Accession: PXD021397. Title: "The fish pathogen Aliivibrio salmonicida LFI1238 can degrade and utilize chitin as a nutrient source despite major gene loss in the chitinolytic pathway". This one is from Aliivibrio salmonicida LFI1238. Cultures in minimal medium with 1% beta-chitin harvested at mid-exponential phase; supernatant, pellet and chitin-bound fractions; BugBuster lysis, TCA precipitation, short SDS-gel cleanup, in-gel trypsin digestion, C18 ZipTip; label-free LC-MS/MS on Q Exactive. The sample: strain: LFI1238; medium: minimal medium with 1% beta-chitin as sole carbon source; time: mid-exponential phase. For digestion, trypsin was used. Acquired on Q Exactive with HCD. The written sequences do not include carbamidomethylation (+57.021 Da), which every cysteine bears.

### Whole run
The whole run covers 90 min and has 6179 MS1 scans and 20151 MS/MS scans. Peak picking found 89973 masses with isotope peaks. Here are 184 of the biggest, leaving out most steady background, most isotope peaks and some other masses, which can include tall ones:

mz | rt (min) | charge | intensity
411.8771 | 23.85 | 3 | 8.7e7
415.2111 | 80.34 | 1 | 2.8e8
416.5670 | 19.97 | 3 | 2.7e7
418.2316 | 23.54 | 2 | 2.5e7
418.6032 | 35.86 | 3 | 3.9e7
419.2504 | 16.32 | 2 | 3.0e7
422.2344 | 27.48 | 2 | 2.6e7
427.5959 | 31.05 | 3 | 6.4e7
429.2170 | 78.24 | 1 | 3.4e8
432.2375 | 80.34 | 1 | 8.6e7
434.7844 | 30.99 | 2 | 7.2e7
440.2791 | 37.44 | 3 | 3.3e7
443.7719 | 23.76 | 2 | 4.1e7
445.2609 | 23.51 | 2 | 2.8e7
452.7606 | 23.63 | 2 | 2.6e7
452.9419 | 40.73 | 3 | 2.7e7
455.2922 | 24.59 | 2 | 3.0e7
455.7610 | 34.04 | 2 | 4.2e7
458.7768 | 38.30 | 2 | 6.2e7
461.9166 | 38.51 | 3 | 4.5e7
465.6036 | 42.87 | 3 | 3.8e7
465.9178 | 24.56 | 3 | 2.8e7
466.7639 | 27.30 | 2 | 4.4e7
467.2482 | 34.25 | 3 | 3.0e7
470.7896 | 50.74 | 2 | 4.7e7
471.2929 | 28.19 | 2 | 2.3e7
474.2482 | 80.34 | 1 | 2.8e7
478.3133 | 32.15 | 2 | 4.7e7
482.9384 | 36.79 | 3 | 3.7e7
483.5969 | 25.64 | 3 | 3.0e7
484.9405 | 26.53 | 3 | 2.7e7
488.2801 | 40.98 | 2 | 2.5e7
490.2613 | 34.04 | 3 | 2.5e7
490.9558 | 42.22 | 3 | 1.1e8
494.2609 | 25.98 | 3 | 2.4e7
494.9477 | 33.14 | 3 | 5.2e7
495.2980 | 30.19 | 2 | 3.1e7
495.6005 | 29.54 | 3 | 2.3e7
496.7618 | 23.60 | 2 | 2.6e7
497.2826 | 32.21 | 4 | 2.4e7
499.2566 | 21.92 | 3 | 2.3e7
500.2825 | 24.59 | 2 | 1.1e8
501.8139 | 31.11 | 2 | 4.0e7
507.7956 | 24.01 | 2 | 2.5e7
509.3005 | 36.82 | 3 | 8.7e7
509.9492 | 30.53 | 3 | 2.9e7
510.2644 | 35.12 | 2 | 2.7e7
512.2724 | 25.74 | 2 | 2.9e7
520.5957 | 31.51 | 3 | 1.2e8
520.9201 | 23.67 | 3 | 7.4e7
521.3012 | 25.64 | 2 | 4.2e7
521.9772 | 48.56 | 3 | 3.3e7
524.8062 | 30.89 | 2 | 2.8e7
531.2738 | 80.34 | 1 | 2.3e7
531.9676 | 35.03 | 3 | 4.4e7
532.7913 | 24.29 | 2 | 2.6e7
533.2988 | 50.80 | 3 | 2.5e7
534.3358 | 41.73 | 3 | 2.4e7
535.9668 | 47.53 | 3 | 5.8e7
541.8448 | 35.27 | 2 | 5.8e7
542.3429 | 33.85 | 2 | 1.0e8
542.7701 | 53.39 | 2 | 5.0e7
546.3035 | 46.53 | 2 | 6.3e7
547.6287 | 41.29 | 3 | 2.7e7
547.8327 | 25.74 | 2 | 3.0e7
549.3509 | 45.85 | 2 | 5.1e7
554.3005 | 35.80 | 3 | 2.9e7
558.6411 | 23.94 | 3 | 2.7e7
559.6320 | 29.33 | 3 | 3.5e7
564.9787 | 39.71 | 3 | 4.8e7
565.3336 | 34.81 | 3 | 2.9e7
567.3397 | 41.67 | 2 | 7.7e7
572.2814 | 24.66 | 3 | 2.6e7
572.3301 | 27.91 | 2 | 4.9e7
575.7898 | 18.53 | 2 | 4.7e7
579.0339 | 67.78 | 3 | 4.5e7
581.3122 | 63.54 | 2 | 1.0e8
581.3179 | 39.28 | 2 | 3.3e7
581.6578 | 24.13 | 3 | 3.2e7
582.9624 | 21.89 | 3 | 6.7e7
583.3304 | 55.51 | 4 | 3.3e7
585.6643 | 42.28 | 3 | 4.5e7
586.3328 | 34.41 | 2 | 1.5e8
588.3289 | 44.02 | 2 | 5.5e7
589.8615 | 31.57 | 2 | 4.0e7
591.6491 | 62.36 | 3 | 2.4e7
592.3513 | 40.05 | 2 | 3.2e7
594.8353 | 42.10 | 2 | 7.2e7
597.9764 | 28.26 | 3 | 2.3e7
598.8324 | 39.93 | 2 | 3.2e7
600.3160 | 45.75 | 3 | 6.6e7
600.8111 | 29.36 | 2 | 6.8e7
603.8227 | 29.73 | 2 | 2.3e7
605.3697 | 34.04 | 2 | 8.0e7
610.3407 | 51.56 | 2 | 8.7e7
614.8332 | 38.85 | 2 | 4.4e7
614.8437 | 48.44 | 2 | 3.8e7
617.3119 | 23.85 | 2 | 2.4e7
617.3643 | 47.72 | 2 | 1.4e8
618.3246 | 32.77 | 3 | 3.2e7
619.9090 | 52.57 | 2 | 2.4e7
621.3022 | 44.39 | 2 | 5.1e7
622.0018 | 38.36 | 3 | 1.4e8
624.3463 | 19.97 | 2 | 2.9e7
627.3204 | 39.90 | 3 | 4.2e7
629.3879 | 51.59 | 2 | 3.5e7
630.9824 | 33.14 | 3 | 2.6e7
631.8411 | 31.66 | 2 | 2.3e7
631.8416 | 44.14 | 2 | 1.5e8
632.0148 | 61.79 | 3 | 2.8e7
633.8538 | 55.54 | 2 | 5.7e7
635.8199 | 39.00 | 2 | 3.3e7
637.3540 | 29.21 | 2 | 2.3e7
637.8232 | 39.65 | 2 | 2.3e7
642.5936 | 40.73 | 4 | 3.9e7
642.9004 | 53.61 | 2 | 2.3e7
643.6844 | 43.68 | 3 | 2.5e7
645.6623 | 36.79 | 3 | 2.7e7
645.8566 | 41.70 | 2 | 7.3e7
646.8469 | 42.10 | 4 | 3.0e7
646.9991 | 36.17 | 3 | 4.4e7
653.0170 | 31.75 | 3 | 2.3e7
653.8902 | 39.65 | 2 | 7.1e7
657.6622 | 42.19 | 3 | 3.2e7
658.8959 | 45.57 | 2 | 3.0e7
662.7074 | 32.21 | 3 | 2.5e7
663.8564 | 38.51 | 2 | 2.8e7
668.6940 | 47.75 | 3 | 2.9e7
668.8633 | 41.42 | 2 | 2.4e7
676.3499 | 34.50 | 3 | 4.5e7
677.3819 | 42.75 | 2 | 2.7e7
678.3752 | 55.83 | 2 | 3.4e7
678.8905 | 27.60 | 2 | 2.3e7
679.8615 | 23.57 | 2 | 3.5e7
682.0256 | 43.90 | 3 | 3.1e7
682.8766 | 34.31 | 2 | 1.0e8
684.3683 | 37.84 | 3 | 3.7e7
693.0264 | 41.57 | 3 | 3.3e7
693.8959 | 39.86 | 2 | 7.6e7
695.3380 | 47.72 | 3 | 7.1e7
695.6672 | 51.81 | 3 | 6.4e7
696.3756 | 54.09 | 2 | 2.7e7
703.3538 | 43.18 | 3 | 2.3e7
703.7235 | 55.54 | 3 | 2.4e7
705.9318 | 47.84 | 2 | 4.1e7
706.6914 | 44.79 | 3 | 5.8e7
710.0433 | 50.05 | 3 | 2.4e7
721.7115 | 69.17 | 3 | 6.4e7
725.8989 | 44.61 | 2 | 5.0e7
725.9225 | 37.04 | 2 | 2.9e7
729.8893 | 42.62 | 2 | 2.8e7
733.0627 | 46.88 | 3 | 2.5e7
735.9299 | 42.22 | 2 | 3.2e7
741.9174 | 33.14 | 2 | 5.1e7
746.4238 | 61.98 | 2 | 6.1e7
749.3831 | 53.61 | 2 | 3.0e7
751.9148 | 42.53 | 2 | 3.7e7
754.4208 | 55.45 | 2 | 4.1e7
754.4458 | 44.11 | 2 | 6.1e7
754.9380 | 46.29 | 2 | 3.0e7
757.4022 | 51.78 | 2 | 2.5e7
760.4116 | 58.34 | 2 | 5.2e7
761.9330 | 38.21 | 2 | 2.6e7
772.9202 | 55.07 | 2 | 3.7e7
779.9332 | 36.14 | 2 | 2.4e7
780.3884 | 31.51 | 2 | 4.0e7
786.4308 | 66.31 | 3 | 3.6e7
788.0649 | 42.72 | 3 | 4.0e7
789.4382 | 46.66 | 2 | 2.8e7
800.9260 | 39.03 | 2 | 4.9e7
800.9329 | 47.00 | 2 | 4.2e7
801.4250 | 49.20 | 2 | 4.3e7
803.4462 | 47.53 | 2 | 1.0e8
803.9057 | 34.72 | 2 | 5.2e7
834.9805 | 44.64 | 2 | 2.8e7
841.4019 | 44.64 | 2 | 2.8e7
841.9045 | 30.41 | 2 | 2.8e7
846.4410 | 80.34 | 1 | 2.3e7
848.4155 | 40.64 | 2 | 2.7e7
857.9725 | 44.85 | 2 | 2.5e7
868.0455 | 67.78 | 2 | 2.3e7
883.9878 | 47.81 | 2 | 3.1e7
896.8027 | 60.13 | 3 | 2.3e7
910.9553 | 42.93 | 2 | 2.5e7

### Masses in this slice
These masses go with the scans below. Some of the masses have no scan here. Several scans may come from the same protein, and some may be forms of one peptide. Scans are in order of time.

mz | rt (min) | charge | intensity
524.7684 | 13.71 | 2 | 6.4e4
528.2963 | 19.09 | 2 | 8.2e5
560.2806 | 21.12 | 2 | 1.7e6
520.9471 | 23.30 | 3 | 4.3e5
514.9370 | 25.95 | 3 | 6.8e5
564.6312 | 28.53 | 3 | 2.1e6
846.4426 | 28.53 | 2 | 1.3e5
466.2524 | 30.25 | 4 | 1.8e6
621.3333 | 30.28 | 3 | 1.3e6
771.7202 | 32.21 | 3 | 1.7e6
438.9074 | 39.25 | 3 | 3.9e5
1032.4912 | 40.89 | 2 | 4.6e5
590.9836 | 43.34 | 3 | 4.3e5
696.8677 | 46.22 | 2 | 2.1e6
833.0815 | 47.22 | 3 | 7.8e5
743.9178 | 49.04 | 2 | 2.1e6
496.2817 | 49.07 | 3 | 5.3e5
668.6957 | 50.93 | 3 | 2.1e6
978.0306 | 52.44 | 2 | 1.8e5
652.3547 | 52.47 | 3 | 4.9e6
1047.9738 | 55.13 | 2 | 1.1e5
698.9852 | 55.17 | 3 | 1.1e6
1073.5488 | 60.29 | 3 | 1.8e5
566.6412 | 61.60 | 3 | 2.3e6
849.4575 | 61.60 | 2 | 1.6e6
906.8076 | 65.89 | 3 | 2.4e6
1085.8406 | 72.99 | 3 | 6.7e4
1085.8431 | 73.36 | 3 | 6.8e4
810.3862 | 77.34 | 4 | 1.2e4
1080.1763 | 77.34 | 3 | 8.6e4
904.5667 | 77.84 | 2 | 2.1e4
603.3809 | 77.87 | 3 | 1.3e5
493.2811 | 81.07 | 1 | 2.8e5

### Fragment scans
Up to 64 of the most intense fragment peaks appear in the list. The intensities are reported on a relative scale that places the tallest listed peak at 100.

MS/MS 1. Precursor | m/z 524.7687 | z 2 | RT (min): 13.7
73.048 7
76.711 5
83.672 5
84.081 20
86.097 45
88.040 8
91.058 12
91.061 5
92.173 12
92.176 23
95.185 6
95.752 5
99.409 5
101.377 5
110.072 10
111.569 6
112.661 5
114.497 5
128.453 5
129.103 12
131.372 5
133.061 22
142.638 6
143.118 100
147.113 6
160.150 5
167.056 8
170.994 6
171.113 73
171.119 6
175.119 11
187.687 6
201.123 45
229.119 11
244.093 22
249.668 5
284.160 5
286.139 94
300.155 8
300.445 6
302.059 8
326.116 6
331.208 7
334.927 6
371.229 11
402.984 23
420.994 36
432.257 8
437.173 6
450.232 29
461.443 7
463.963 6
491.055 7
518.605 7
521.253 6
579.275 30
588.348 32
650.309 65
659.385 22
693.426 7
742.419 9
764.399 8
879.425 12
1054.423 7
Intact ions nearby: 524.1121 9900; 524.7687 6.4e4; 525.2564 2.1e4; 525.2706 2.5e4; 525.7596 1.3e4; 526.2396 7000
Identified fragments: y1 (175.119); y4 (450.232); y5 (579.275); y6 (650.309); b2 (171.113); b3 (286.139); a2 (143.118); int. DI-CO (201.123); int. DI (229.119); int. ADI (300.155); L/I immonium (86.097); D immonium (88.040)
Putative peptide: VADIAESTSR
Confidence: confident
Alternative assignments: none found
Another precursor seems to contribute: DQM(+15.99)AGVTGVR [z=2] - b2 (244.093); y3 (331.208); y4 (432.257); y6 (588.348); y7 (659.385)

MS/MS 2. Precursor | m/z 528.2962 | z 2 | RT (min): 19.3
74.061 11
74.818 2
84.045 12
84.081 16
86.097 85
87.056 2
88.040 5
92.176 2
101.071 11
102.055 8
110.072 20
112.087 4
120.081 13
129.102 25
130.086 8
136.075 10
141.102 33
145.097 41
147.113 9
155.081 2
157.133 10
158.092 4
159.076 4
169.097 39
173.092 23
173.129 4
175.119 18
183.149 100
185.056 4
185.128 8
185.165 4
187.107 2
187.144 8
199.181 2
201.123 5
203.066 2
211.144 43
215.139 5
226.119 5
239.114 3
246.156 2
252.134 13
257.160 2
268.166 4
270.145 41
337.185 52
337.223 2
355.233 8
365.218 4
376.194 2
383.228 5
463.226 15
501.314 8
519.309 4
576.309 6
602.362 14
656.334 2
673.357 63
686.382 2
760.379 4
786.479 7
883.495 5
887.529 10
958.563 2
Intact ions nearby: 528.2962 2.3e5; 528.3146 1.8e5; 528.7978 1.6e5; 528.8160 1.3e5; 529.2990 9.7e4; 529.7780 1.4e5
Identified fragments: y1 (175.119); y3 (376.194); y4 (463.226); y5 (576.309); y6 (673.357); y6 2+ (337.185); y8 (883.495); b2 (173.092); b3 (270.145); b4 (383.228); y1-NH3 (158.092); y6-NH3 (656.334); b2-H2O (155.081); b3-H2O (252.134); b4-H2O (365.218); a1 (74.061); a2 (145.097); a4 (355.233); int. AP-CO (141.102); int. AP (169.097); int. LS-CO (173.129); int. PI-CO (183.149); int. LS (201.123); int. PI (211.144); L/I immonium (86.097); N immonium (87.056); R-NH3 immonium (112.087)
Putative peptide: TAPIPLSSNR
Confidence: confident
Alternative assignments: none found

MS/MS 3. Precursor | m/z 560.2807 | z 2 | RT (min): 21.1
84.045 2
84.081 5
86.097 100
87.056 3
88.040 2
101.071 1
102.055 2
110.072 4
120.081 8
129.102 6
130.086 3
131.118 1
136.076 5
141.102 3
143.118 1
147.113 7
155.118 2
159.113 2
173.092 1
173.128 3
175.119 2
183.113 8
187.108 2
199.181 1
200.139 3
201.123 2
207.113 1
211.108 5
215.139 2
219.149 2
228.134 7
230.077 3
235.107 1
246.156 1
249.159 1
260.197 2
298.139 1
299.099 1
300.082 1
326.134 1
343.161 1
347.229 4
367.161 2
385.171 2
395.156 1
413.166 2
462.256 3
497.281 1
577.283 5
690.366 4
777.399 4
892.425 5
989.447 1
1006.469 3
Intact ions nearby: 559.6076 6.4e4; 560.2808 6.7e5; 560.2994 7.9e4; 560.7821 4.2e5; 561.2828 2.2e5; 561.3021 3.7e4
Identified fragments: y1 (147.113); y2 (260.197); y3 (347.229); y4 (462.256); y5 (577.283); y6 (690.366); y7 (777.399); y8 (892.425); y9 (1006.469); b2 (228.134); b3 (343.161); y1-H2O (129.102); y1-NH3 (130.086); y9-NH3 (989.447); b2-NH3 (211.108); b3-NH3 (326.134); b4-NH3 (413.166); a2 (200.139); int. SL-CO (173.128); int. SL-H2O (183.113); int. SL (201.123); int. ND (230.077); K-NH3 immonium (84.081); L/I immonium (86.097); N immonium (87.056); D immonium (88.040)
Putative peptide: INDSLDDSLK
Confidence: confident
Alternative assignments: none found

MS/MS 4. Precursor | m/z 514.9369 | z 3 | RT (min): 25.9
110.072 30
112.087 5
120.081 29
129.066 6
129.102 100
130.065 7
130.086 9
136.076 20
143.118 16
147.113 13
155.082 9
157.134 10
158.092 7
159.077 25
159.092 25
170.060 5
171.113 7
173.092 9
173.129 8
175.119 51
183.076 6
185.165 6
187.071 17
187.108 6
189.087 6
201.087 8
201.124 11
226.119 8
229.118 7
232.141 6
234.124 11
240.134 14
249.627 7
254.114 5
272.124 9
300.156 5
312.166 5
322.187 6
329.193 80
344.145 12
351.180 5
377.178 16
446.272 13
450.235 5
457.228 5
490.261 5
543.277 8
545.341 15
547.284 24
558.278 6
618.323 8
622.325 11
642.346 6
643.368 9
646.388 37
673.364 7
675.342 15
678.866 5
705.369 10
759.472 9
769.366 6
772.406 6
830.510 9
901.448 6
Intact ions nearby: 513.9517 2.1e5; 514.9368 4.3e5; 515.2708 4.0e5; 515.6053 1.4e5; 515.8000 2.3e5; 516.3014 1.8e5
Identified fragments: y1 (175.119); y2 (232.141); y3 (329.193); y5 (643.368); y5 2+ (322.187); y6 (772.406); y7 (901.448); y9 2+ (558.278); y10 2+ (622.325); y11 2+ (678.866); b2 (187.071); b3 (300.156); b5 (543.277); b6 (642.346); y1-NH3 (158.092); y3-NH3 (312.166); y4-NH3 2+ (249.627); a2 (159.077); int. DVE (344.145); R-NH3 immonium (112.087); W immonium (159.092)
Putative peptide: DALKDVEEKWPGR
Confidence: confident
Alternative assignments: none found
Another precursor seems to contribute: EAALTVSALR [z=2] - b2 (201.087); b3 (272.124); y4 (446.272); y5 (545.341); y6 (646.388); y7 (759.472); y8 (830.510)

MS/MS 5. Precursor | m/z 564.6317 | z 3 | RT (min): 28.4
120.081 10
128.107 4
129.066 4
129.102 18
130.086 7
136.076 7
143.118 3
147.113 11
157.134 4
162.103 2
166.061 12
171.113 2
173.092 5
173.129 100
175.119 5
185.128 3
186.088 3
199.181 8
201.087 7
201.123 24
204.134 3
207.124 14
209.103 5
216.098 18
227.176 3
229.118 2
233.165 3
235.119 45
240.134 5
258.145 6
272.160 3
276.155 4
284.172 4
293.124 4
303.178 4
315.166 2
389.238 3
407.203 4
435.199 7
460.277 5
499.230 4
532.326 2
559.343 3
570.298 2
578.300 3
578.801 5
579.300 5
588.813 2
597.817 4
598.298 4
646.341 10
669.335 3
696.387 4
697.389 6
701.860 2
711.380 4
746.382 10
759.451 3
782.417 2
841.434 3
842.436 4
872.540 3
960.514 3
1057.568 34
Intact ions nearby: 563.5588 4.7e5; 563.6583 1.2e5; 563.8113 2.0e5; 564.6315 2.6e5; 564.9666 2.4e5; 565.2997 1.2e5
Identified fragments: y1 (147.113); y2 (276.155); y3 (389.238); y4 (460.277); y5 (559.343); y8 (960.514); y9 (1057.568); y10 2+ (597.817); y11 2+ (646.341); y13 2+ (746.382); b2 (201.123); b3 (272.160); y1-H2O (129.102); y1-NH3 (130.086); y2-H2O (258.145); y10-H2O 2+ (588.813); y12-H2O 2+ (701.860); a2 (173.129); int. VA-CO (143.118); int. LA-CO (157.134); int. VA (171.113); int. AE-CO (173.092); int. LA (185.128); int. AE (201.087); int. PH-CO (207.124); int. PH (235.119); int. AEPH (435.199); int. PSWQ (499.230); int. PSWQV (598.298); int. PSWQVA (669.335)
Putative peptide: SLAEPHPSWQVALEK
Confidence: confident
Alternative assignments: none found

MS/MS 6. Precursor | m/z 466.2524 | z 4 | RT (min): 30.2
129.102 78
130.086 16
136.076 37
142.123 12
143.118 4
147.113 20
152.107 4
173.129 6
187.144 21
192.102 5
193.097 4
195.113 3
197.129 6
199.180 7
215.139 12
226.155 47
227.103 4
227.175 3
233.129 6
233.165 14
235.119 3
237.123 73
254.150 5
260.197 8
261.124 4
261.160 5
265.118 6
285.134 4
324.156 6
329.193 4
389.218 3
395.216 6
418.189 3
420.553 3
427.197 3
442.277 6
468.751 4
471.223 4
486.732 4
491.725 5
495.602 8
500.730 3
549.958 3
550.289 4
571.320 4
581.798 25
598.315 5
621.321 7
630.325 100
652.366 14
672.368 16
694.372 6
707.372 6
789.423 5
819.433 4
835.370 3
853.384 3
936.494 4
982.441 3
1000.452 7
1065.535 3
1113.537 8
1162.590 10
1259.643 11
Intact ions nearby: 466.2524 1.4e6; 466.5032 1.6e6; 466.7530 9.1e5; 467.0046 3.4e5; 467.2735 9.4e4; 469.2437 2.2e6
Identified fragments: y1 (147.113); y2 (260.197); y6 (652.366); y7 (789.423); y7 2+ (395.216); y8 (936.494); y8 2+ (468.751); y9 (1065.535); y10 (1162.590); y10 2+ (581.798); y11 (1259.643); y11 2+ (630.325); y11 3+ (420.553); y12 2+ (694.372); y13 3+ (495.602); y14 3+ (549.958); b2 (215.139); y1-H2O (129.102); y1-NH3 (130.086); y11-H2O 2+ (621.321); b2-H2O (197.129); a2 (187.144); int. PP (195.113); int. PK (226.155); int. PE (227.103); int. YP-CO (233.129); int. FL-CO (233.165); int. TY-CO (237.123); int. YP (261.124); int. FL (261.160); int. TY (265.118); int. FH (285.134); int. PPE (324.156); int. YPK (389.218); int. PPEF (471.223); Y immonium (136.076); y14 3+ isotope (550.289)
Putative peptide: ITYPKPPEFHGTSFLK
Confidence: confident
Alternative assignments: none found

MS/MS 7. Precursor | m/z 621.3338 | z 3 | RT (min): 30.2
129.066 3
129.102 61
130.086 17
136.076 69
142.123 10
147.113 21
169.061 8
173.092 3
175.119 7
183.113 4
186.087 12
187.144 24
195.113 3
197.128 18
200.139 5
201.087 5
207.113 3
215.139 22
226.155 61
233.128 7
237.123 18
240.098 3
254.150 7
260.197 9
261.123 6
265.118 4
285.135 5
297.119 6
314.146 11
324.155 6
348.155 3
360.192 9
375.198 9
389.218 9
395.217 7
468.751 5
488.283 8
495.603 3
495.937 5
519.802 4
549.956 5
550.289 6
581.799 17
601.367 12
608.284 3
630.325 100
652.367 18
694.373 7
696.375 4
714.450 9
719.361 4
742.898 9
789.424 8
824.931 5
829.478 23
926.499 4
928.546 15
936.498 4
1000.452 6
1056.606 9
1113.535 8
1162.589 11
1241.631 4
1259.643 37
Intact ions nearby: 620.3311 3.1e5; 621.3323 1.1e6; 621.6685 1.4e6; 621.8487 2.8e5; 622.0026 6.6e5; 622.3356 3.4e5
Same neutral mass as scan 6, in a different charge state and at about the same time. Recurring here: that scan's y8 2+, y10, y10 2+, y11, y11 2+, y12 2+, y13 3+ and y14 3+.
Identified fragments: y1 (147.113); y2 (260.197); y6 (652.367); y7 (789.424); y7 2+ (395.217); y8 (936.498); y8 2+ (468.751); y10 (1162.589); y10 2+ (581.799); y11 (1259.643); y11 2+ (630.325); y12 2+ (694.373); y13 2+ (742.898); y13 3+ (495.603); y14 3+ (549.956); b2 (215.139); b8 (926.499); y1-H2O (129.102); y1-NH3 (130.086); y11-H2O (1241.631); b2-H2O (197.128); b3-H2O (360.192); b13-H2O 2+ (719.361); a2 (187.144); int. PP (195.113); int. PK (226.155); int. YP-CO (233.128); int. TY-CO (237.123); int. YP (261.123); int. TY (265.118); int. FH (285.135); int. PPE (324.155); int. YPK (389.218); int. PPEFH (608.284); int. PKPPEF (696.375); Y immonium (136.076); y13 3+ isotope (495.937); y14 3+ isotope (550.289)
Putative peptide: ITYPKPPEFHGTSFLK
Confidence: confident
Alternative assignments: none found

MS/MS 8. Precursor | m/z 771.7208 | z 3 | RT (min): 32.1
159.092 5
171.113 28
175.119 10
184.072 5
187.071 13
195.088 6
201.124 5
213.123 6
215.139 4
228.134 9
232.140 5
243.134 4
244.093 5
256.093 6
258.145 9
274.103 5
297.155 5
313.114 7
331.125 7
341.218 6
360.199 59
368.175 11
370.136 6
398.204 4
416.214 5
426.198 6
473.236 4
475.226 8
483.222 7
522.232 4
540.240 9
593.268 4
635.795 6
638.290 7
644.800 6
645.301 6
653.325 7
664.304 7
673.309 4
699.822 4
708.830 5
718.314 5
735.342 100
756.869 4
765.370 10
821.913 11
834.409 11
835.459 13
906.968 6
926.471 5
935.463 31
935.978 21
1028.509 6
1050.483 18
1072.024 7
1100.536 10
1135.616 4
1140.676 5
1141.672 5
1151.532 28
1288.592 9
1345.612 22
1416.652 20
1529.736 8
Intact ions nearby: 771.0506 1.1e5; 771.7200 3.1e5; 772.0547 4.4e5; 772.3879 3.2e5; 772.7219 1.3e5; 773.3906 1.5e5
Identified fragments: y1 (175.119); y2 (232.140); y3 (360.199); y4 (475.226); y5 (638.290); y6 (735.342); y6 2+ (368.175); y7 (834.409); y8 (935.463); y9 (1050.483); y10 (1151.532); y11 (1288.592); y11 2+ (644.800); y12 (1345.612); y12 2+ (673.309); y13 (1416.652); y13 2+ (708.830); y14 (1529.736); y14 2+ (765.370); y15 2+ (821.913); y17 2+ (906.968); y20 2+ (1028.509); y21 2+ (1072.024); y22 2+ (1100.536); b2 (171.113); b3 (258.145); y6-NH3 (718.314); y11-H2O 2+ (635.795); y12-H2O 2+ (664.304); y13-H2O 2+ (699.822); y18-H2O 2+ (926.471); b4-H2O (297.155); b5-H2O (426.198); b6-H2O (483.222); b7-H2O (540.240); b8-H2O (653.325); int. GE (187.071); int. GH (195.088); int. TV (201.124); int. GGL (228.134); int. DQ (244.093); int. SGE-H2O (256.093); int. SGE (274.103); int. GSGE (331.125); int. GGLL (341.218); y11 2+ isotope (645.301)
Putative peptide: LGSGEGGLLLAGHTDTVPYDQGR
Confidence: confident
Alternative assignments: none found

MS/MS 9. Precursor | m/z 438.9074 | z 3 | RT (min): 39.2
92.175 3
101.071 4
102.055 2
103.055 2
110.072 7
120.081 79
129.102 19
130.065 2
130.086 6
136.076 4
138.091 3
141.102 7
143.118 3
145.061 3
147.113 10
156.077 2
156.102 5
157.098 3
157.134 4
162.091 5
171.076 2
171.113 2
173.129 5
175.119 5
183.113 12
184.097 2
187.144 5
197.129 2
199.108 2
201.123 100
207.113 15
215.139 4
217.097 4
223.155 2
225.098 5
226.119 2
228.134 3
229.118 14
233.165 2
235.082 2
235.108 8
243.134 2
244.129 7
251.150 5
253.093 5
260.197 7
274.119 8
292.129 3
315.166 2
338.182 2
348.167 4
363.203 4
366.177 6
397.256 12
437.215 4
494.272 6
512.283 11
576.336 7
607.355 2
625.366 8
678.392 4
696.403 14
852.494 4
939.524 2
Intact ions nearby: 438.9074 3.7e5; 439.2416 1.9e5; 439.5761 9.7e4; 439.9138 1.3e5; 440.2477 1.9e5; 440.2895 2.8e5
Identified fragments: -
Putative peptide: no reliable match

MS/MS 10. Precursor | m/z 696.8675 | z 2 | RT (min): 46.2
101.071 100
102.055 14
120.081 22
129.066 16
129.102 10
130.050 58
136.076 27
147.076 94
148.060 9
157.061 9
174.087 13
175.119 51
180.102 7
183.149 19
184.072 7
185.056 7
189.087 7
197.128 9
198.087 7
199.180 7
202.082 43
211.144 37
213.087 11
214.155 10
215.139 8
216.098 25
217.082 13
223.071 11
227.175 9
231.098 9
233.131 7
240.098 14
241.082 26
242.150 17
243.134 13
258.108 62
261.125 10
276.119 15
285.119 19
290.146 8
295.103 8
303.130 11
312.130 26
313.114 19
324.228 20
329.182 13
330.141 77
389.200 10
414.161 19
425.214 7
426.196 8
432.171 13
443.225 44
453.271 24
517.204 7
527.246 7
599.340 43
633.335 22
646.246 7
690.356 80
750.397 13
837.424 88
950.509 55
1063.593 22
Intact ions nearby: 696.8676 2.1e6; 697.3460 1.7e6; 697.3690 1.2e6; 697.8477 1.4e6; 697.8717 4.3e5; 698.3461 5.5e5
Identified fragments: y1 (175.119); y2 (290.146); y5 (633.335); y6 (690.356); y7 (837.424); y8 (950.509); y9 (1063.593); b2 (202.082); b3 (330.141); b4 (443.225); b2-H2O (184.072); b2-NH3 (185.056); b3-H2O (312.130); b3-NH3 (313.114); b4-H2O (425.214); b4-NH3 (426.196); a2 (174.087); int. SQL (329.182); Q immonium (101.071); F immonium (120.081)
Putative peptide: NSQLLFGPFVDR
Confidence: confident
Alternative assignments: none found
Another precursor seems to contribute: SNTEISYPLLEQ [z=2] - y1 (147.076); y2 (276.119); b3 (303.130); y3 (389.200); b4 (432.171); y5 (599.340)

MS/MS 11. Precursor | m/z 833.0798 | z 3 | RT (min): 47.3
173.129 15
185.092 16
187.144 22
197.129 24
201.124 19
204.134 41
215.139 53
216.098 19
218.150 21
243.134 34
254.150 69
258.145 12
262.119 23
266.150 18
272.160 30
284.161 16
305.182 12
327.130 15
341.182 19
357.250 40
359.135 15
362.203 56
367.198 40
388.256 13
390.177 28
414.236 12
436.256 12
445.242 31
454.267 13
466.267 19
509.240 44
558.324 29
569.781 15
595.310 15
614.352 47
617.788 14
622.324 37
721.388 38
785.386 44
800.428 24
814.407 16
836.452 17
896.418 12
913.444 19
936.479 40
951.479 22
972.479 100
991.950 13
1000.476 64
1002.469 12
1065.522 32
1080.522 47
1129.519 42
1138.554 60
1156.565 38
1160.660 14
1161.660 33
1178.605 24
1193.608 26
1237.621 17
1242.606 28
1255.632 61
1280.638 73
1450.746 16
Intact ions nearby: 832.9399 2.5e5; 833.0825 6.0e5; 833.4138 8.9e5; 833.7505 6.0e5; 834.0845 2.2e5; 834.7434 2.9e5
Identified fragments: y2 (218.150); y3 (305.182); y4 (362.203); y5 (509.240); y6 (622.324); y7 (785.386); y8 (913.444); y9 (1000.476); y10 (1129.519); y11 (1242.606); b4 (414.236); b6 (614.352); b7 (800.428); b9 (972.479); b11 (1156.565); b12 (1255.632); y2-NH3 (201.124); y5-CH4SO (445.242); y6-CH4SO (558.324); y7-CH4SO (721.388); y8-NH3 (896.418); y9-CH4SO (936.479); y10-CH4SO (1065.522); y11-CH4SO (1178.605); b11-H2O (1138.554); b11-H2O 2+ (569.781); b12-H2O (1237.621); int. PS (185.092); int. LE-CO (215.139); int. SQ (216.098); int. LE (243.134); int. PSV-H2O (266.150); int. PSV (284.161); int. WGD (359.135)
Putative peptide: KGDLSIWGDPSVLESQYLM(+15.99)GSAK
Confidence: confident
Alternative assignments: none found

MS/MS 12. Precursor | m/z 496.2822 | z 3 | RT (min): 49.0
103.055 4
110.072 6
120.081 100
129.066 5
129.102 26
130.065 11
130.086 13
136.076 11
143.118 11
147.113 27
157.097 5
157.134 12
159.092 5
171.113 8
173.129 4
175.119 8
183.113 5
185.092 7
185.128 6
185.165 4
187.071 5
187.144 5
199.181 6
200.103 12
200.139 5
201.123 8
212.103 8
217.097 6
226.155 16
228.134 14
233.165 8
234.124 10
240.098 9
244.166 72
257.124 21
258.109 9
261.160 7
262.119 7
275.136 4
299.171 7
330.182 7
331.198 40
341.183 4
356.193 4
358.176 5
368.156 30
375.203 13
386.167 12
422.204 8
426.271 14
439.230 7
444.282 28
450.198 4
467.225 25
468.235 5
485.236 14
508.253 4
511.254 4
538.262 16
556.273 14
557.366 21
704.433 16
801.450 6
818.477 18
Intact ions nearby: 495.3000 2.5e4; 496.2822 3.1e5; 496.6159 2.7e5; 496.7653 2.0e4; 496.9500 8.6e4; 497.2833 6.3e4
Identified fragments: y1 (147.113); y2 (244.166); y3 (331.198); y4 (444.282); y5 (557.366); y6 (704.433); y7 (818.477); b2 (187.071); b3 (258.109); b4 (386.167); b5 (485.236); b6 (556.273); y1-H2O (129.102); y1-NH3 (130.086); y2-H2O (226.155); y3-H2O 2+ (157.097); y4-H2O (426.271); y7-NH3 (801.450); b3-H2O (240.098); b4-H2O (368.156); b5-H2O (467.225); b6-H2O (538.262); int. GA (129.066); int. VA-CO (143.118); int. AI-CO (157.134); int. VA (171.113); int. LS-CO (173.129); int. LS-H2O (183.113); int. SP (185.092); int. AI (185.128); int. AQ (200.103); int. QV-CO (200.139); int. LS (201.123); int. QV (228.134); int. FL-CO (233.165); int. NF-CO (234.124); int. GAQ (257.124); int. FL (261.160); int. NF (262.119); int. AQV (299.171); int. GAQV (356.193); int. INF (375.203); F immonium (120.081)
Putative peptide: EGAQVAINFLLSPK
Confidence: confident
Alternative assignments: none found

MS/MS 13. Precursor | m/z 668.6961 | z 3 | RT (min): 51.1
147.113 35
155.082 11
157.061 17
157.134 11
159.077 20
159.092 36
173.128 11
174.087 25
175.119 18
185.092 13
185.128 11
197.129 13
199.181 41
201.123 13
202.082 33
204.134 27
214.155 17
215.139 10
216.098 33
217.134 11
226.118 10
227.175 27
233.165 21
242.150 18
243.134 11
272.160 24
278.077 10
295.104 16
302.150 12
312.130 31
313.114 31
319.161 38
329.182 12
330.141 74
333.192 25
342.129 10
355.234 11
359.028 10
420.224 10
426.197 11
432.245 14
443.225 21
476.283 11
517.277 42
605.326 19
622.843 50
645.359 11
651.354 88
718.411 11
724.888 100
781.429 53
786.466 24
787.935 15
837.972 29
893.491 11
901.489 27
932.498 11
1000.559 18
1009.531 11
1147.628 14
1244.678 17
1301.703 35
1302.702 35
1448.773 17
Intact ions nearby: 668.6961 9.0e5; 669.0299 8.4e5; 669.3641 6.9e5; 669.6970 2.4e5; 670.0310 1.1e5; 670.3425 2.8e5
Compared with scan 10, the neutral mass is about 611.35 Da heavier. Shared peaks include scan 10's b2, b3 and b4. Moved by the same mass: scan 10's y1 to 786.466 (y6 here), y2 to 901.489 (y7 here), y5 to 1244.678 (y10 here), y6 to 1301.703 (y11 here), y7 to 1448.773 (y12 here).
Identified fragments: y1 (147.113); y2 (333.192); y3 (420.224); y4 (517.277); y6 (786.466); y7 (901.489); y8 (1000.559); y9 (1147.628); y10 (1244.678); y10 2+ (622.843); y11 (1301.703); y11 2+ (651.354); y12 (1448.773); y12 2+ (724.888); y13 2+ (781.429); y14 2+ (837.972); b2 (202.082); b3 (330.141); b4 (443.225); y15-NH3 2+ (893.491); b3-H2O (312.130); b3-NH3 (313.114); b4-NH3 (426.197); a2 (174.087); int. GP (155.082); int. PS (185.092); int. LL-CO (199.181); int. QL-CO (214.155); int. SQ (216.098); int. LL (227.175); int. QL (242.150); int. FGP (302.150); int. SQL (329.182); int. QLL (355.234); W immonium (159.092); y11 isotope (1302.702)
Putative peptide: NSQLLFGPFVDRLPSWK
Confidence: confident
Alternative assignments: none found

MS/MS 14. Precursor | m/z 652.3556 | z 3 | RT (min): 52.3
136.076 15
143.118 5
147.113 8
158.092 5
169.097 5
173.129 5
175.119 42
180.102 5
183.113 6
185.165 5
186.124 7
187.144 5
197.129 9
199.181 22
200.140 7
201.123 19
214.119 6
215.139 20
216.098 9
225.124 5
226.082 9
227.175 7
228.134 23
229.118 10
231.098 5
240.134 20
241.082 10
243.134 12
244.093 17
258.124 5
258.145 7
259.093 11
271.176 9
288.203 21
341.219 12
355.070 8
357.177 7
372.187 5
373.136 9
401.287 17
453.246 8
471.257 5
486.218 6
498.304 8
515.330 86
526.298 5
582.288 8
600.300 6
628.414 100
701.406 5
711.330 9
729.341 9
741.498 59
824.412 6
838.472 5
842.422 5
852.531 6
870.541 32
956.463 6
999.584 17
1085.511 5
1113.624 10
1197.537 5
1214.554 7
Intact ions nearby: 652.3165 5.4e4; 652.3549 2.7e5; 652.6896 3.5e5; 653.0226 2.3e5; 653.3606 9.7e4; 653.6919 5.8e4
Identified fragments: y1 (175.119); y2 (288.203); y3 (401.287); y4 (515.330); y5 (628.414); y6 (741.498); y7 (870.541); y8 (999.584); y9 (1113.624); b2 (258.145); b3 (372.187); b4 (471.257); b5 (600.300); b6 (729.341); b7 (842.422); b8 (956.463); b9 (1085.511); b10 (1214.554); y1-NH3 (158.092); y2-NH3 (271.176); y4-NH3 (498.304); y7-H2O (852.531); b2-H2O (240.134); b4-H2O (453.246); b5-H2O (582.288); b6-H2O (711.330); b7-H2O (824.412); b10-NH3 (1197.537); int. NV-CO (186.124); int. LL-CO (199.181); int. LN-CO (200.140); int. VE-CO (201.123); int. NV (214.119); int. EL-CO (215.139); int. NE-CO (216.098); int. EL-H2O (225.124); int. NE-H2O (226.082); int. LL (227.175); int. LN (228.134); int. VE (229.118); int. EE-CO (231.098); int. EE-H2O (241.082); int. EL (243.134); int. NE (244.093); int. EE (259.093); int. LLN (341.219); int. ELN (357.177); int. NEE (373.136); int. EELN (486.218)
Putative peptide: EKNVEELNEELLNLLR
Confidence: confident
Alternative assignments: none found

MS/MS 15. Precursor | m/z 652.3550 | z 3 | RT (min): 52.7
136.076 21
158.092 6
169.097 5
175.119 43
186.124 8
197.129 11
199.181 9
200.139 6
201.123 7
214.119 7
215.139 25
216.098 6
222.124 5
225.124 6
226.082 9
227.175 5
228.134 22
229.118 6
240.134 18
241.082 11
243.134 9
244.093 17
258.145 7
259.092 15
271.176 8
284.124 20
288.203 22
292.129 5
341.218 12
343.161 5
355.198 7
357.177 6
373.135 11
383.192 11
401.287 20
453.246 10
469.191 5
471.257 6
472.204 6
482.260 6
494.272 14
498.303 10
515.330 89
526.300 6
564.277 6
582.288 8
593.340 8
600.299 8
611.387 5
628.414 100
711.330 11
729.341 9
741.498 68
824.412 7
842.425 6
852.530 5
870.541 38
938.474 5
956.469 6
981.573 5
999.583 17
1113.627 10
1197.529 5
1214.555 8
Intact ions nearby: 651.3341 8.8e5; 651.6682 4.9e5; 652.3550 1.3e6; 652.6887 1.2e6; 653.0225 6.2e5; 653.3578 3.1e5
Same precursor as scan 14 and at about the same time. Recurring here: scan 14's y2, y3, y4, y5, y6, y7, y8 and y9.
Identified fragments: y1 (175.119); y2 (288.203); y3 (401.287); y4 (515.330); y5 (628.414); y6 (741.498); y7 (870.541); y8 (999.583); y9 (1113.627); b2 (258.145); b4 (471.257); b5 (600.299); b6 (729.341); b7 (842.425); b8 (956.469); b10 (1214.555); y1-NH3 (158.092); y2-NH3 (271.176); y4-NH3 (498.303); y5-NH3 (611.387); y7-H2O (852.530); y8-H2O (981.573); b2-H2O (240.134); b4-H2O (453.246); b5-H2O (582.288); b6-H2O (711.330); b7-H2O (824.412); b10-NH3 (1197.529); int. NV-CO (186.124); int. LL-CO (199.181); int. LN-CO (200.139); int. VE-CO (201.123); int. NV (214.119); int. EL-CO (215.139); int. NE-CO (216.098); int. EL-H2O (225.124); int. NE-H2O (226.082); int. LL (227.175); int. LN (228.134); int. VE (229.118); int. EE-H2O (241.082); int. EL (243.134); int. NE (244.093); int. EE (259.092); int. LLN (341.218); int. NVE (343.161); int. ELN (357.177); int. NEE (373.135); int. NVEE (472.204)
Putative peptide: EKNVEELNEELLNLLR
Confidence: confident
Alternative assignments: none found

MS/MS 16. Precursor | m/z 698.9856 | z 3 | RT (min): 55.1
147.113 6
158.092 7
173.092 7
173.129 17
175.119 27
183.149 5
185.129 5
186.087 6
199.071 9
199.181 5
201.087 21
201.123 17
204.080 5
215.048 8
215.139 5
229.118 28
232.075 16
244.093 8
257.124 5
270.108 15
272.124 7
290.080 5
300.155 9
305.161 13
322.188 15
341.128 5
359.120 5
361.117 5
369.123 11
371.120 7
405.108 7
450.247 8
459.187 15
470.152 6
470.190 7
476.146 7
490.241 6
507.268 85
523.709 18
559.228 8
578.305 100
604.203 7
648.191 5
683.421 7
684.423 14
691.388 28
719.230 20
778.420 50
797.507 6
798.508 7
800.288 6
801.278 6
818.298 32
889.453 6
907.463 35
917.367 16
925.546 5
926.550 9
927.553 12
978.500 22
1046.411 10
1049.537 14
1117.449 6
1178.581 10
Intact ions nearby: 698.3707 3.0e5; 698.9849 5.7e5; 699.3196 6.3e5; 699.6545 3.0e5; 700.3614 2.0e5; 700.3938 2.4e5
Identified fragments: y1 (175.119); y2 (322.188); y3 (450.247); y4 (507.268); y5 (578.305); y6 (691.388); y7 (778.420); y8 (907.463); y9 (978.500); y10 (1049.537); y11 (1178.581); b2 (232.075); b3 (361.117); b4 (476.146); b5 (604.203); b6 (719.230); b7 (818.298); b8 (917.367); b9 (1046.411); b10 (1117.449); y1-NH3 (158.092); y2-NH3 (305.161); y4-NH3 (490.241); y8-H2O (889.453); b7-H2O (800.288); b7-NH3 (801.278); a2 (204.080); int. EA-CO (173.092); int. SL-CO (173.129); int. LA (185.129); int. GQ (186.087); int. EA (201.087); int. SL (201.123); int. VE (229.118); int. DQ (244.093); int. AGQ (257.124); int. EAA (272.124); int. CE (290.080); int. VEA (300.155); int. DQD (359.120); int. CED (405.108)
Putative peptide: ACEDQDVVEAAESLAGQFR
Confidence: confident
Alternative assignments: none found

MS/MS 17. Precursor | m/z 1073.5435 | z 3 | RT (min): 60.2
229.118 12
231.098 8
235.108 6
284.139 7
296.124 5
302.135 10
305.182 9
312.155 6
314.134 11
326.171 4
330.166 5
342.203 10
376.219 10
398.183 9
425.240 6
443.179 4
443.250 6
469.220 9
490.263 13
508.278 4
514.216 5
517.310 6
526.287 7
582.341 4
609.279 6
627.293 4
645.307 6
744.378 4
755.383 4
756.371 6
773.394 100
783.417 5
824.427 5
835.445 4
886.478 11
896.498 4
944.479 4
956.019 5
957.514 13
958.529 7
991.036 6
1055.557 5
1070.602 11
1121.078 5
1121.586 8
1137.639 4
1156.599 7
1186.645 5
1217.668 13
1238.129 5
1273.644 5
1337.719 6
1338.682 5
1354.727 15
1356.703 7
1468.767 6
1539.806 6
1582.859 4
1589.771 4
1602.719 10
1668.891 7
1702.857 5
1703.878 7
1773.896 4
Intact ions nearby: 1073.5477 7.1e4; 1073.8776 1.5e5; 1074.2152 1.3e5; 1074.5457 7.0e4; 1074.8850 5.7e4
Identified fragments: y3 (305.182); y4 (376.219); y5 (490.263); y7 (773.394); y8 (886.478); y9 (957.514); y10 (1070.602); y11 (1217.668); y12 (1354.727); y15 (1668.891); y19 2+ (991.036); y20 2+ (1055.557); y21 2+ (1121.078); y22 2+ (1156.599); y23 2+ (1238.129); y24 2+ (1273.644); b3 (342.203); b4 (443.250); b7 (744.378); y7-H2O (755.383); y7-NH3 (756.371); b4-H2O (425.240); b5-H2O (526.287); int. VE (229.118); int. ET (231.098); int. AY (235.108); int. PW (284.139); int. TEA (302.135); int. VET-H2O (312.155); int. VET (330.166); int. PWN (398.183); int. PWNA (469.220); y21 2+ isotope (1121.586)
Putative peptide: LVETTEAYAMEAGALSNIHFLAIPWNASAK
Confidence: confident
Alternative assignments: none found

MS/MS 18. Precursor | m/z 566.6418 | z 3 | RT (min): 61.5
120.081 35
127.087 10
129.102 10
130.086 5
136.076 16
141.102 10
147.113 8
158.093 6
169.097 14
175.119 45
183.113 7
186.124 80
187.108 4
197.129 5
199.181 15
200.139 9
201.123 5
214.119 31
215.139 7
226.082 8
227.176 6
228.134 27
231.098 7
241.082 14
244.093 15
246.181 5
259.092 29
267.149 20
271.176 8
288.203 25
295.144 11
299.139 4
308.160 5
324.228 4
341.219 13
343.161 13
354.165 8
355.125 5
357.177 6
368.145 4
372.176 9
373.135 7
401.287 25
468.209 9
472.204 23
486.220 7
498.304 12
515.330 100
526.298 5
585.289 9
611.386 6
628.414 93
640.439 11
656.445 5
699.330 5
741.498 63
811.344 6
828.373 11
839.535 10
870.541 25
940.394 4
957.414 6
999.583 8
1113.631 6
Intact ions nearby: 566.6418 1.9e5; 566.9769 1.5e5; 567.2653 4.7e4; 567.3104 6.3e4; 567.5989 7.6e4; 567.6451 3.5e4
Relative to scan 15, this peptide measures about 257.14 Da lighter. Shared peaks include that scan's y2, y3, y4, y5, y6, y7, y8 and y9. Moved by the same mass: that scan's b4 to 214.119 (b2 here), b5 to 343.161 (b3 here), b6 to 472.204 (b4 here), b7 to 585.289 (b5 here), b8 to 699.330 (b6 here).
Identified fragments: y1 (175.119); y2 (288.203); y3 (401.287); y4 (515.330); y5 (628.414); y6 (741.498); y7 (870.541); y8 (999.583); y9 (1113.631); b2 (214.119); b3 (343.161); b4 (472.204); b5 (585.289); b6 (699.330); b7 (828.373); b8 (957.414); y1-NH3 (158.093); y2-NH3 (271.176); y4-NH3 (498.304); y5-NH3 (611.386); b7-NH3 (811.344); b8-NH3 (940.394); a2 (186.124); int. LL-CO (199.181); int. LN-CO (200.139); int. NE-H2O (226.082); int. LL (227.176); int. LN (228.134); int. EE-CO (231.098); int. EE-H2O (241.082); int. NE (244.093); int. EE (259.092); int. LLN (341.219); int. EEL-H2O (354.165); int. NEE-H2O (355.125); int. ELN (357.177); int. EEL (372.176); int. NEE (373.135); int. EELN (486.220)
Putative peptide: NVEELNEELLNLLR
Confidence: confident
Alternative assignments: none found

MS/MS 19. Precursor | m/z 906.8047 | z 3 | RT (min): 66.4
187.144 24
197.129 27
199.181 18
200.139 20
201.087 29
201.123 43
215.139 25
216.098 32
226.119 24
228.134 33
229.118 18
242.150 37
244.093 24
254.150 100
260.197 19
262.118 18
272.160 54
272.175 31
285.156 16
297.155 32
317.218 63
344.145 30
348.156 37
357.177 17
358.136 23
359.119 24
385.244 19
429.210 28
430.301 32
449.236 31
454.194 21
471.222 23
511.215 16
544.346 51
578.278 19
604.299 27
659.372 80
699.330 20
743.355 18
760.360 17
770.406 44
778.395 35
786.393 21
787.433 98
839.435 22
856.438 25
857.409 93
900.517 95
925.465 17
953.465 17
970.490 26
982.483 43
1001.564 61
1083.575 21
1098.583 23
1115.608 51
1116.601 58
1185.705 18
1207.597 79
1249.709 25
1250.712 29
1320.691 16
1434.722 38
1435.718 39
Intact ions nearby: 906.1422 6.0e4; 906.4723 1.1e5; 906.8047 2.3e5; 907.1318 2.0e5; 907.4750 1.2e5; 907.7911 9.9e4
Identified fragments: -
Putative peptide: unassigned

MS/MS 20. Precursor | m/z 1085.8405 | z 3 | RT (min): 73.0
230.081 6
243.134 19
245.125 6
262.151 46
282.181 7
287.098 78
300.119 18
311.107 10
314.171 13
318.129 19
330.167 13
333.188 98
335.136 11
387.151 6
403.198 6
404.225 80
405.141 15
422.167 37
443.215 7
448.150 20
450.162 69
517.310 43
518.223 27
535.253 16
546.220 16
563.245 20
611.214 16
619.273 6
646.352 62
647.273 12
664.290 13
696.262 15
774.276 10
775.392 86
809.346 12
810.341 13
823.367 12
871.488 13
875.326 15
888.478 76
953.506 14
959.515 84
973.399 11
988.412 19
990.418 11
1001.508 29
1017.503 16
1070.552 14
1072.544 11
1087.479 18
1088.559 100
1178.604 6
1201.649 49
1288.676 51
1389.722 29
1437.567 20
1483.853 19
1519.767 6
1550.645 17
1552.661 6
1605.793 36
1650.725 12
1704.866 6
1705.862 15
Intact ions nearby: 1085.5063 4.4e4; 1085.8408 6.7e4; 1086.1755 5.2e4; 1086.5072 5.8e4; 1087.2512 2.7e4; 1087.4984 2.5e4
Identified fragments: y2 (262.151); y3 (333.188); y4 (404.225); y5 (517.310); y6 (646.352); y7 (775.392); y8 (888.478); y9 (959.515); y10 (1088.559); y11 (1201.649); y12 (1288.676); y13 (1389.722); y15 (1605.793); y16 (1704.866); b3 (287.098); b4 (450.162); b5 (563.245); b6 (664.290); b8 (990.418); b12 (1437.567); b13 (1550.645); y2-NH3 (245.125); y10-H2O (1070.552); b5-NH3 (546.220); b6-NH3 (647.273); b7-H2O (809.346); b8-NH3 (973.399); a4 (422.167); a5 (535.253); int. IE (243.134); int. SET-H2O (300.119); int. YM(+15.99) (311.107); int. IEA (314.171); int. SET (318.129); int. SIE (330.167); int. GNY (335.136); int. EALE (443.215); int. M(+15.99)DGQ (448.150); y16 isotope (1705.862)
Putative peptide: DGNYITYYM(+15.99)DGQIVSETSIEALEELAASR at M+1
Confidence: confident
Alternative assignments: none found

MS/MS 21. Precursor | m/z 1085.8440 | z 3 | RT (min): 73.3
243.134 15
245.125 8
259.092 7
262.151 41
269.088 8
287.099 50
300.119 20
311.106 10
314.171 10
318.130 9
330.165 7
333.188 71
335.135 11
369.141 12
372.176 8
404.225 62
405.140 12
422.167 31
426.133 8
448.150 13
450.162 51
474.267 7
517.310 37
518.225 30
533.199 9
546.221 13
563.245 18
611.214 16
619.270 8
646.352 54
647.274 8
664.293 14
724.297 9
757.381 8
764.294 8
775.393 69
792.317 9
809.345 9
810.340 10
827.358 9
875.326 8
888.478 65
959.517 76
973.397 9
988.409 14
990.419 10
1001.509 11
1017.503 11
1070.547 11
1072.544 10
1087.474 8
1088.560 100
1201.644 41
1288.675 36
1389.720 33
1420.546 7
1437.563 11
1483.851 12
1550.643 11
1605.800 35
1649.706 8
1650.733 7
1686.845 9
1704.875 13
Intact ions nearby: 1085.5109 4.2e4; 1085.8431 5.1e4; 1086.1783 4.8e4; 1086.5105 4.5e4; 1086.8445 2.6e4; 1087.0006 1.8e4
Identified fragments: y2 (262.151); y3 (333.188); y4 (404.225); y5 (517.310); y6 (646.352); y7 (775.393); y8 (888.478); y9 (959.517); y10 (1088.560); y11 (1201.644); y12 (1288.675); y13 (1389.720); y15 (1605.800); y16 (1704.875); b3 (287.099); b4 (450.162); b5 (563.245); b6 (664.293); b7 (827.358); b8 (990.419); b12 (1437.563); b13 (1550.643); b14 (1649.706); y2-NH3 (245.125); y7-H2O (757.381); y10-H2O (1070.547); y16-H2O (1686.845); b3-H2O (269.088); b5-NH3 (546.221); b7-H2O (809.345); b8-NH3 (973.397); b12-NH3 (1420.546); a4 (422.167); int. IE (243.134); int. EE (259.092); int. SET-H2O (300.119); int. YM(+15.99) (311.106); int. IEA (314.171); int. SET (318.130); int. SIE (330.165); int. GNY (335.135); int. LEE (372.176); int. YM(+15.99)D (426.133); int. M(+15.99)DGQ (448.150)
Putative peptide: DGNYITYYM(+15.99)DGQIVSETSIEALEELAASR at M+1
Confidence: confident
Alternative assignments: none found

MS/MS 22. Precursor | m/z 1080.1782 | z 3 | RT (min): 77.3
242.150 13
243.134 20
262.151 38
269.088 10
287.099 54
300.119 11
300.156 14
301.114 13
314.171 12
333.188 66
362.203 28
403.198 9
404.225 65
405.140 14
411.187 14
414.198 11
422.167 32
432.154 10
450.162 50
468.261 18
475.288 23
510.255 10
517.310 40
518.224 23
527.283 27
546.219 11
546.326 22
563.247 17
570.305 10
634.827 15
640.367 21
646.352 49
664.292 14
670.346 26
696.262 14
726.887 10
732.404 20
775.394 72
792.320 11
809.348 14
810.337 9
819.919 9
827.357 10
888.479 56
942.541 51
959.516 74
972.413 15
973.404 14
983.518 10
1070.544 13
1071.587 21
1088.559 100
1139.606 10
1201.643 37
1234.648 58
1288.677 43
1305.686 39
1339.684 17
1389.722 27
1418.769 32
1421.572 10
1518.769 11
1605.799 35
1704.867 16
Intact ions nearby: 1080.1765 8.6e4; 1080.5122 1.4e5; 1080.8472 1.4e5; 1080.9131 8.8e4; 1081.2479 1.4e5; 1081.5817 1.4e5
Identified fragments: y2 (262.151); y3 (333.188); y4 (404.225); y5 (517.310); y6 (646.352); y7 (775.394); y8 (888.479); y9 (959.516); y10 (1088.559); y11 (1201.643); y12 (1288.677); y13 (1389.722); y14 (1518.769); y15 (1605.799); y16 (1704.867); b3 (287.099); b4 (450.162); b5 (563.247); b6 (664.292); b7 (827.357); b12 (1421.572); y10-H2O (1070.544); b3-H2O (269.088); b4-H2O (432.154); b5-NH3 (546.219); b7-H2O (809.348); b7-NH3 (810.337); b8-H2O (972.413); a4 (422.167); int. QI (242.150); int. IE (243.134); int. DGQ (301.114); int. IEA (314.171); int. DGQI (414.198)
Putative peptide: DGNYITYYMDGQIVSETSIEALEELAASR
Confidence: confident
Alternative assignments: none found

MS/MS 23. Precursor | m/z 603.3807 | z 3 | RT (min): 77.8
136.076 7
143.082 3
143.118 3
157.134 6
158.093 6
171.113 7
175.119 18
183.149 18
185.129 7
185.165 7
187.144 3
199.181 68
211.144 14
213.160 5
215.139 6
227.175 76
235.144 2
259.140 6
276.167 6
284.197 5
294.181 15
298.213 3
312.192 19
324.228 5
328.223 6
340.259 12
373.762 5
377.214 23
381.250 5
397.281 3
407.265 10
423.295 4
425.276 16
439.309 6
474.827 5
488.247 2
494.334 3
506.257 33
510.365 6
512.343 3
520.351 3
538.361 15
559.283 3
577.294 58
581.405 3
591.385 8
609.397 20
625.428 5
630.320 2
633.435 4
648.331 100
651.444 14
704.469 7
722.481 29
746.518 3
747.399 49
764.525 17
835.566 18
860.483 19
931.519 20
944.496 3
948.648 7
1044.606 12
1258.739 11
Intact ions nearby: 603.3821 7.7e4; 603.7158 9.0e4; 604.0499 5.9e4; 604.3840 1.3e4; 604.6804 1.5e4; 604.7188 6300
Identified fragments: y1 (175.119); y2 (276.167); y3 (377.214); y4 (506.257); y5 (577.294); y6 (648.331); y7 (747.399); y8 (860.483); y9 (931.519); y10 (1044.606); y12 (1258.739); b2 (227.175); b3 (340.259); b6 (651.444); b7 (764.525); b9 (948.648); y1-NH3 (158.093); y2-NH3 (259.140); y4-H2O (488.247); y5-H2O (559.283); y6-H2O (630.320); b6-H2O (633.435); b7-H2O (746.518); a2 (199.181); int. AA (143.082); int. VA-CO (143.118); int. LA-CO (157.134); int. VA (171.113); int. LP-CO (183.149); int. LA (185.129); int. LV-CO (185.165); int. IT-CO (187.144); int. LP (211.144); int. LV (213.160); int. IT (215.139); int. ALV (284.197); int. PIT-H2O (294.181); int. LLA (298.213); int. PIT (312.192); int. LLP (324.228); int. ITL (328.223); int. LALV (397.281); int. LPIT (425.276); int. PITLL (538.361); int. PITLLA (609.397)
Putative peptide: LLLPITLLALVAAETTR
Confidence: confident
Alternative assignments: none found

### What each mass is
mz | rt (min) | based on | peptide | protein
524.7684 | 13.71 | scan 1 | VADIAESTSR | Exported protein (B6EQY5)
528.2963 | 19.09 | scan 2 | TAPIPLSSNR | Membrane protein (B6EH13)
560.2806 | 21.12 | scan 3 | INDSLDDSLK | Membrane protein (B6EH13)
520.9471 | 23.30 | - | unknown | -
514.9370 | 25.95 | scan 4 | DALKDVEEKWPGR | argE
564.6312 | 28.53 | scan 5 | SLAEPHPSWQVALEK | Exported protein (B6EQY5)
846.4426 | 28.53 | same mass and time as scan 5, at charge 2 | SLAEPHPSWQVALEK | Exported protein (B6EQY5)
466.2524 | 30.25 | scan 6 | ITYPKPPEFHGTSFLK | Exported protein (B6EQY5)
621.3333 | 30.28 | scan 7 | ITYPKPPEFHGTSFLK | Exported protein (B6EQY5)
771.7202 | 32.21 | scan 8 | LGSGEGGLLLAGHTDTVPYDQGR | argE
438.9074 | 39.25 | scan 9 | unknown | -
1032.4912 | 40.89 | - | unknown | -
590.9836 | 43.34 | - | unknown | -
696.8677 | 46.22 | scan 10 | NSQLLFGPFVDR | Exported protein (B6EQY5)
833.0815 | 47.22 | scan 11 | KGDLSIWGDPSVLESQYLM(+15.99)GSAK | Exported protein (B6EQY5)
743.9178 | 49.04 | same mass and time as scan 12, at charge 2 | EGAQVAINFLLSPK | Exported protein (B6EQY5)
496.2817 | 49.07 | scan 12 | EGAQVAINFLLSPK | Exported protein (B6EQY5)
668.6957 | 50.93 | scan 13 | NSQLLFGPFVDRLPSWK | Exported protein (B6EQY5)
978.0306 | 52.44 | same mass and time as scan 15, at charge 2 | EKNVEELNEELLNLLR | rpmC
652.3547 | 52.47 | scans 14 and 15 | EKNVEELNEELLNLLR | rpmC
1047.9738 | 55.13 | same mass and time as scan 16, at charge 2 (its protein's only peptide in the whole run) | ACEDQDVVEAAESLAGQFR | Uncharacterized protein (B6EKF7) (rests on one peptide)
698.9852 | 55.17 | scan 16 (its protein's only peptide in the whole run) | ACEDQDVVEAAESLAGQFR | Uncharacterized protein (B6EKF7) (rests on one peptide)
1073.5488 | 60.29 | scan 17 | LVETTEAYAMEAGALSNIHFLAIPWNASAK | Exported protein (B6EQY5)
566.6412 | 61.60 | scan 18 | NVEELNEELLNLLR | rpmC
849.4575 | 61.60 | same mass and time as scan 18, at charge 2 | NVEELNEELLNLLR | rpmC
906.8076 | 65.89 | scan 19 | unknown | -
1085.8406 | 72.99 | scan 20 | DGNYITYYM(+15.99)DGQIVSETSIEALEELAASR at M+1 | Membrane protein (B6EH13)
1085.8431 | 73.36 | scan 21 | DGNYITYYM(+15.99)DGQIVSETSIEALEELAASR at M+1 | Membrane protein (B6EH13)
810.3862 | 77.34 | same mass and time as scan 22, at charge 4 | DGNYITYYMDGQIVSETSIEALEELAASR | Membrane protein (B6EH13)
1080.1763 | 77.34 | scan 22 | DGNYITYYMDGQIVSETSIEALEELAASR | Membrane protein (B6EH13)
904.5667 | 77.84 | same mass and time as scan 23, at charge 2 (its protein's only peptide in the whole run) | LLLPITLLALVAAETTR | Membrane protein (B6EQ60) (rests on one peptide)
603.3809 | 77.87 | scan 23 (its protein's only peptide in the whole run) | LLLPITLLALVAAETTR | Membrane protein (B6EQ60) (rests on one peptide)
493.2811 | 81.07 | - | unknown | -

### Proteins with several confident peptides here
- Scans 1, 5, 6, 7, 10, 11, 12, 13 and 17: 8 peptides of Exported protein (VSAL_II0361, B6EQY5). These scans cover residues 70-79, 109-125, 183-198, 281-324, 329-351 and 358-372 of its 380 residues.
- Scans 2, 3, 20, 21 and 22: 3 peptides of Membrane protein (VSAL_I0755, B6EH13). These scans cover residues 96-115 and 149-177 of its 178 residues.
- Scans 4 and 8: 2 peptides of Acetylornithine deacetylase (argE, B6EMN5). These scans cover residues 64-86 and 276-288 of its 378 residues.
- Scans 14, 15 and 18: 2 peptides of Large ribosomal subunit protein uL29 (rpmC, B6EPT3). These scans cover residues 8-23 of its 63 residues.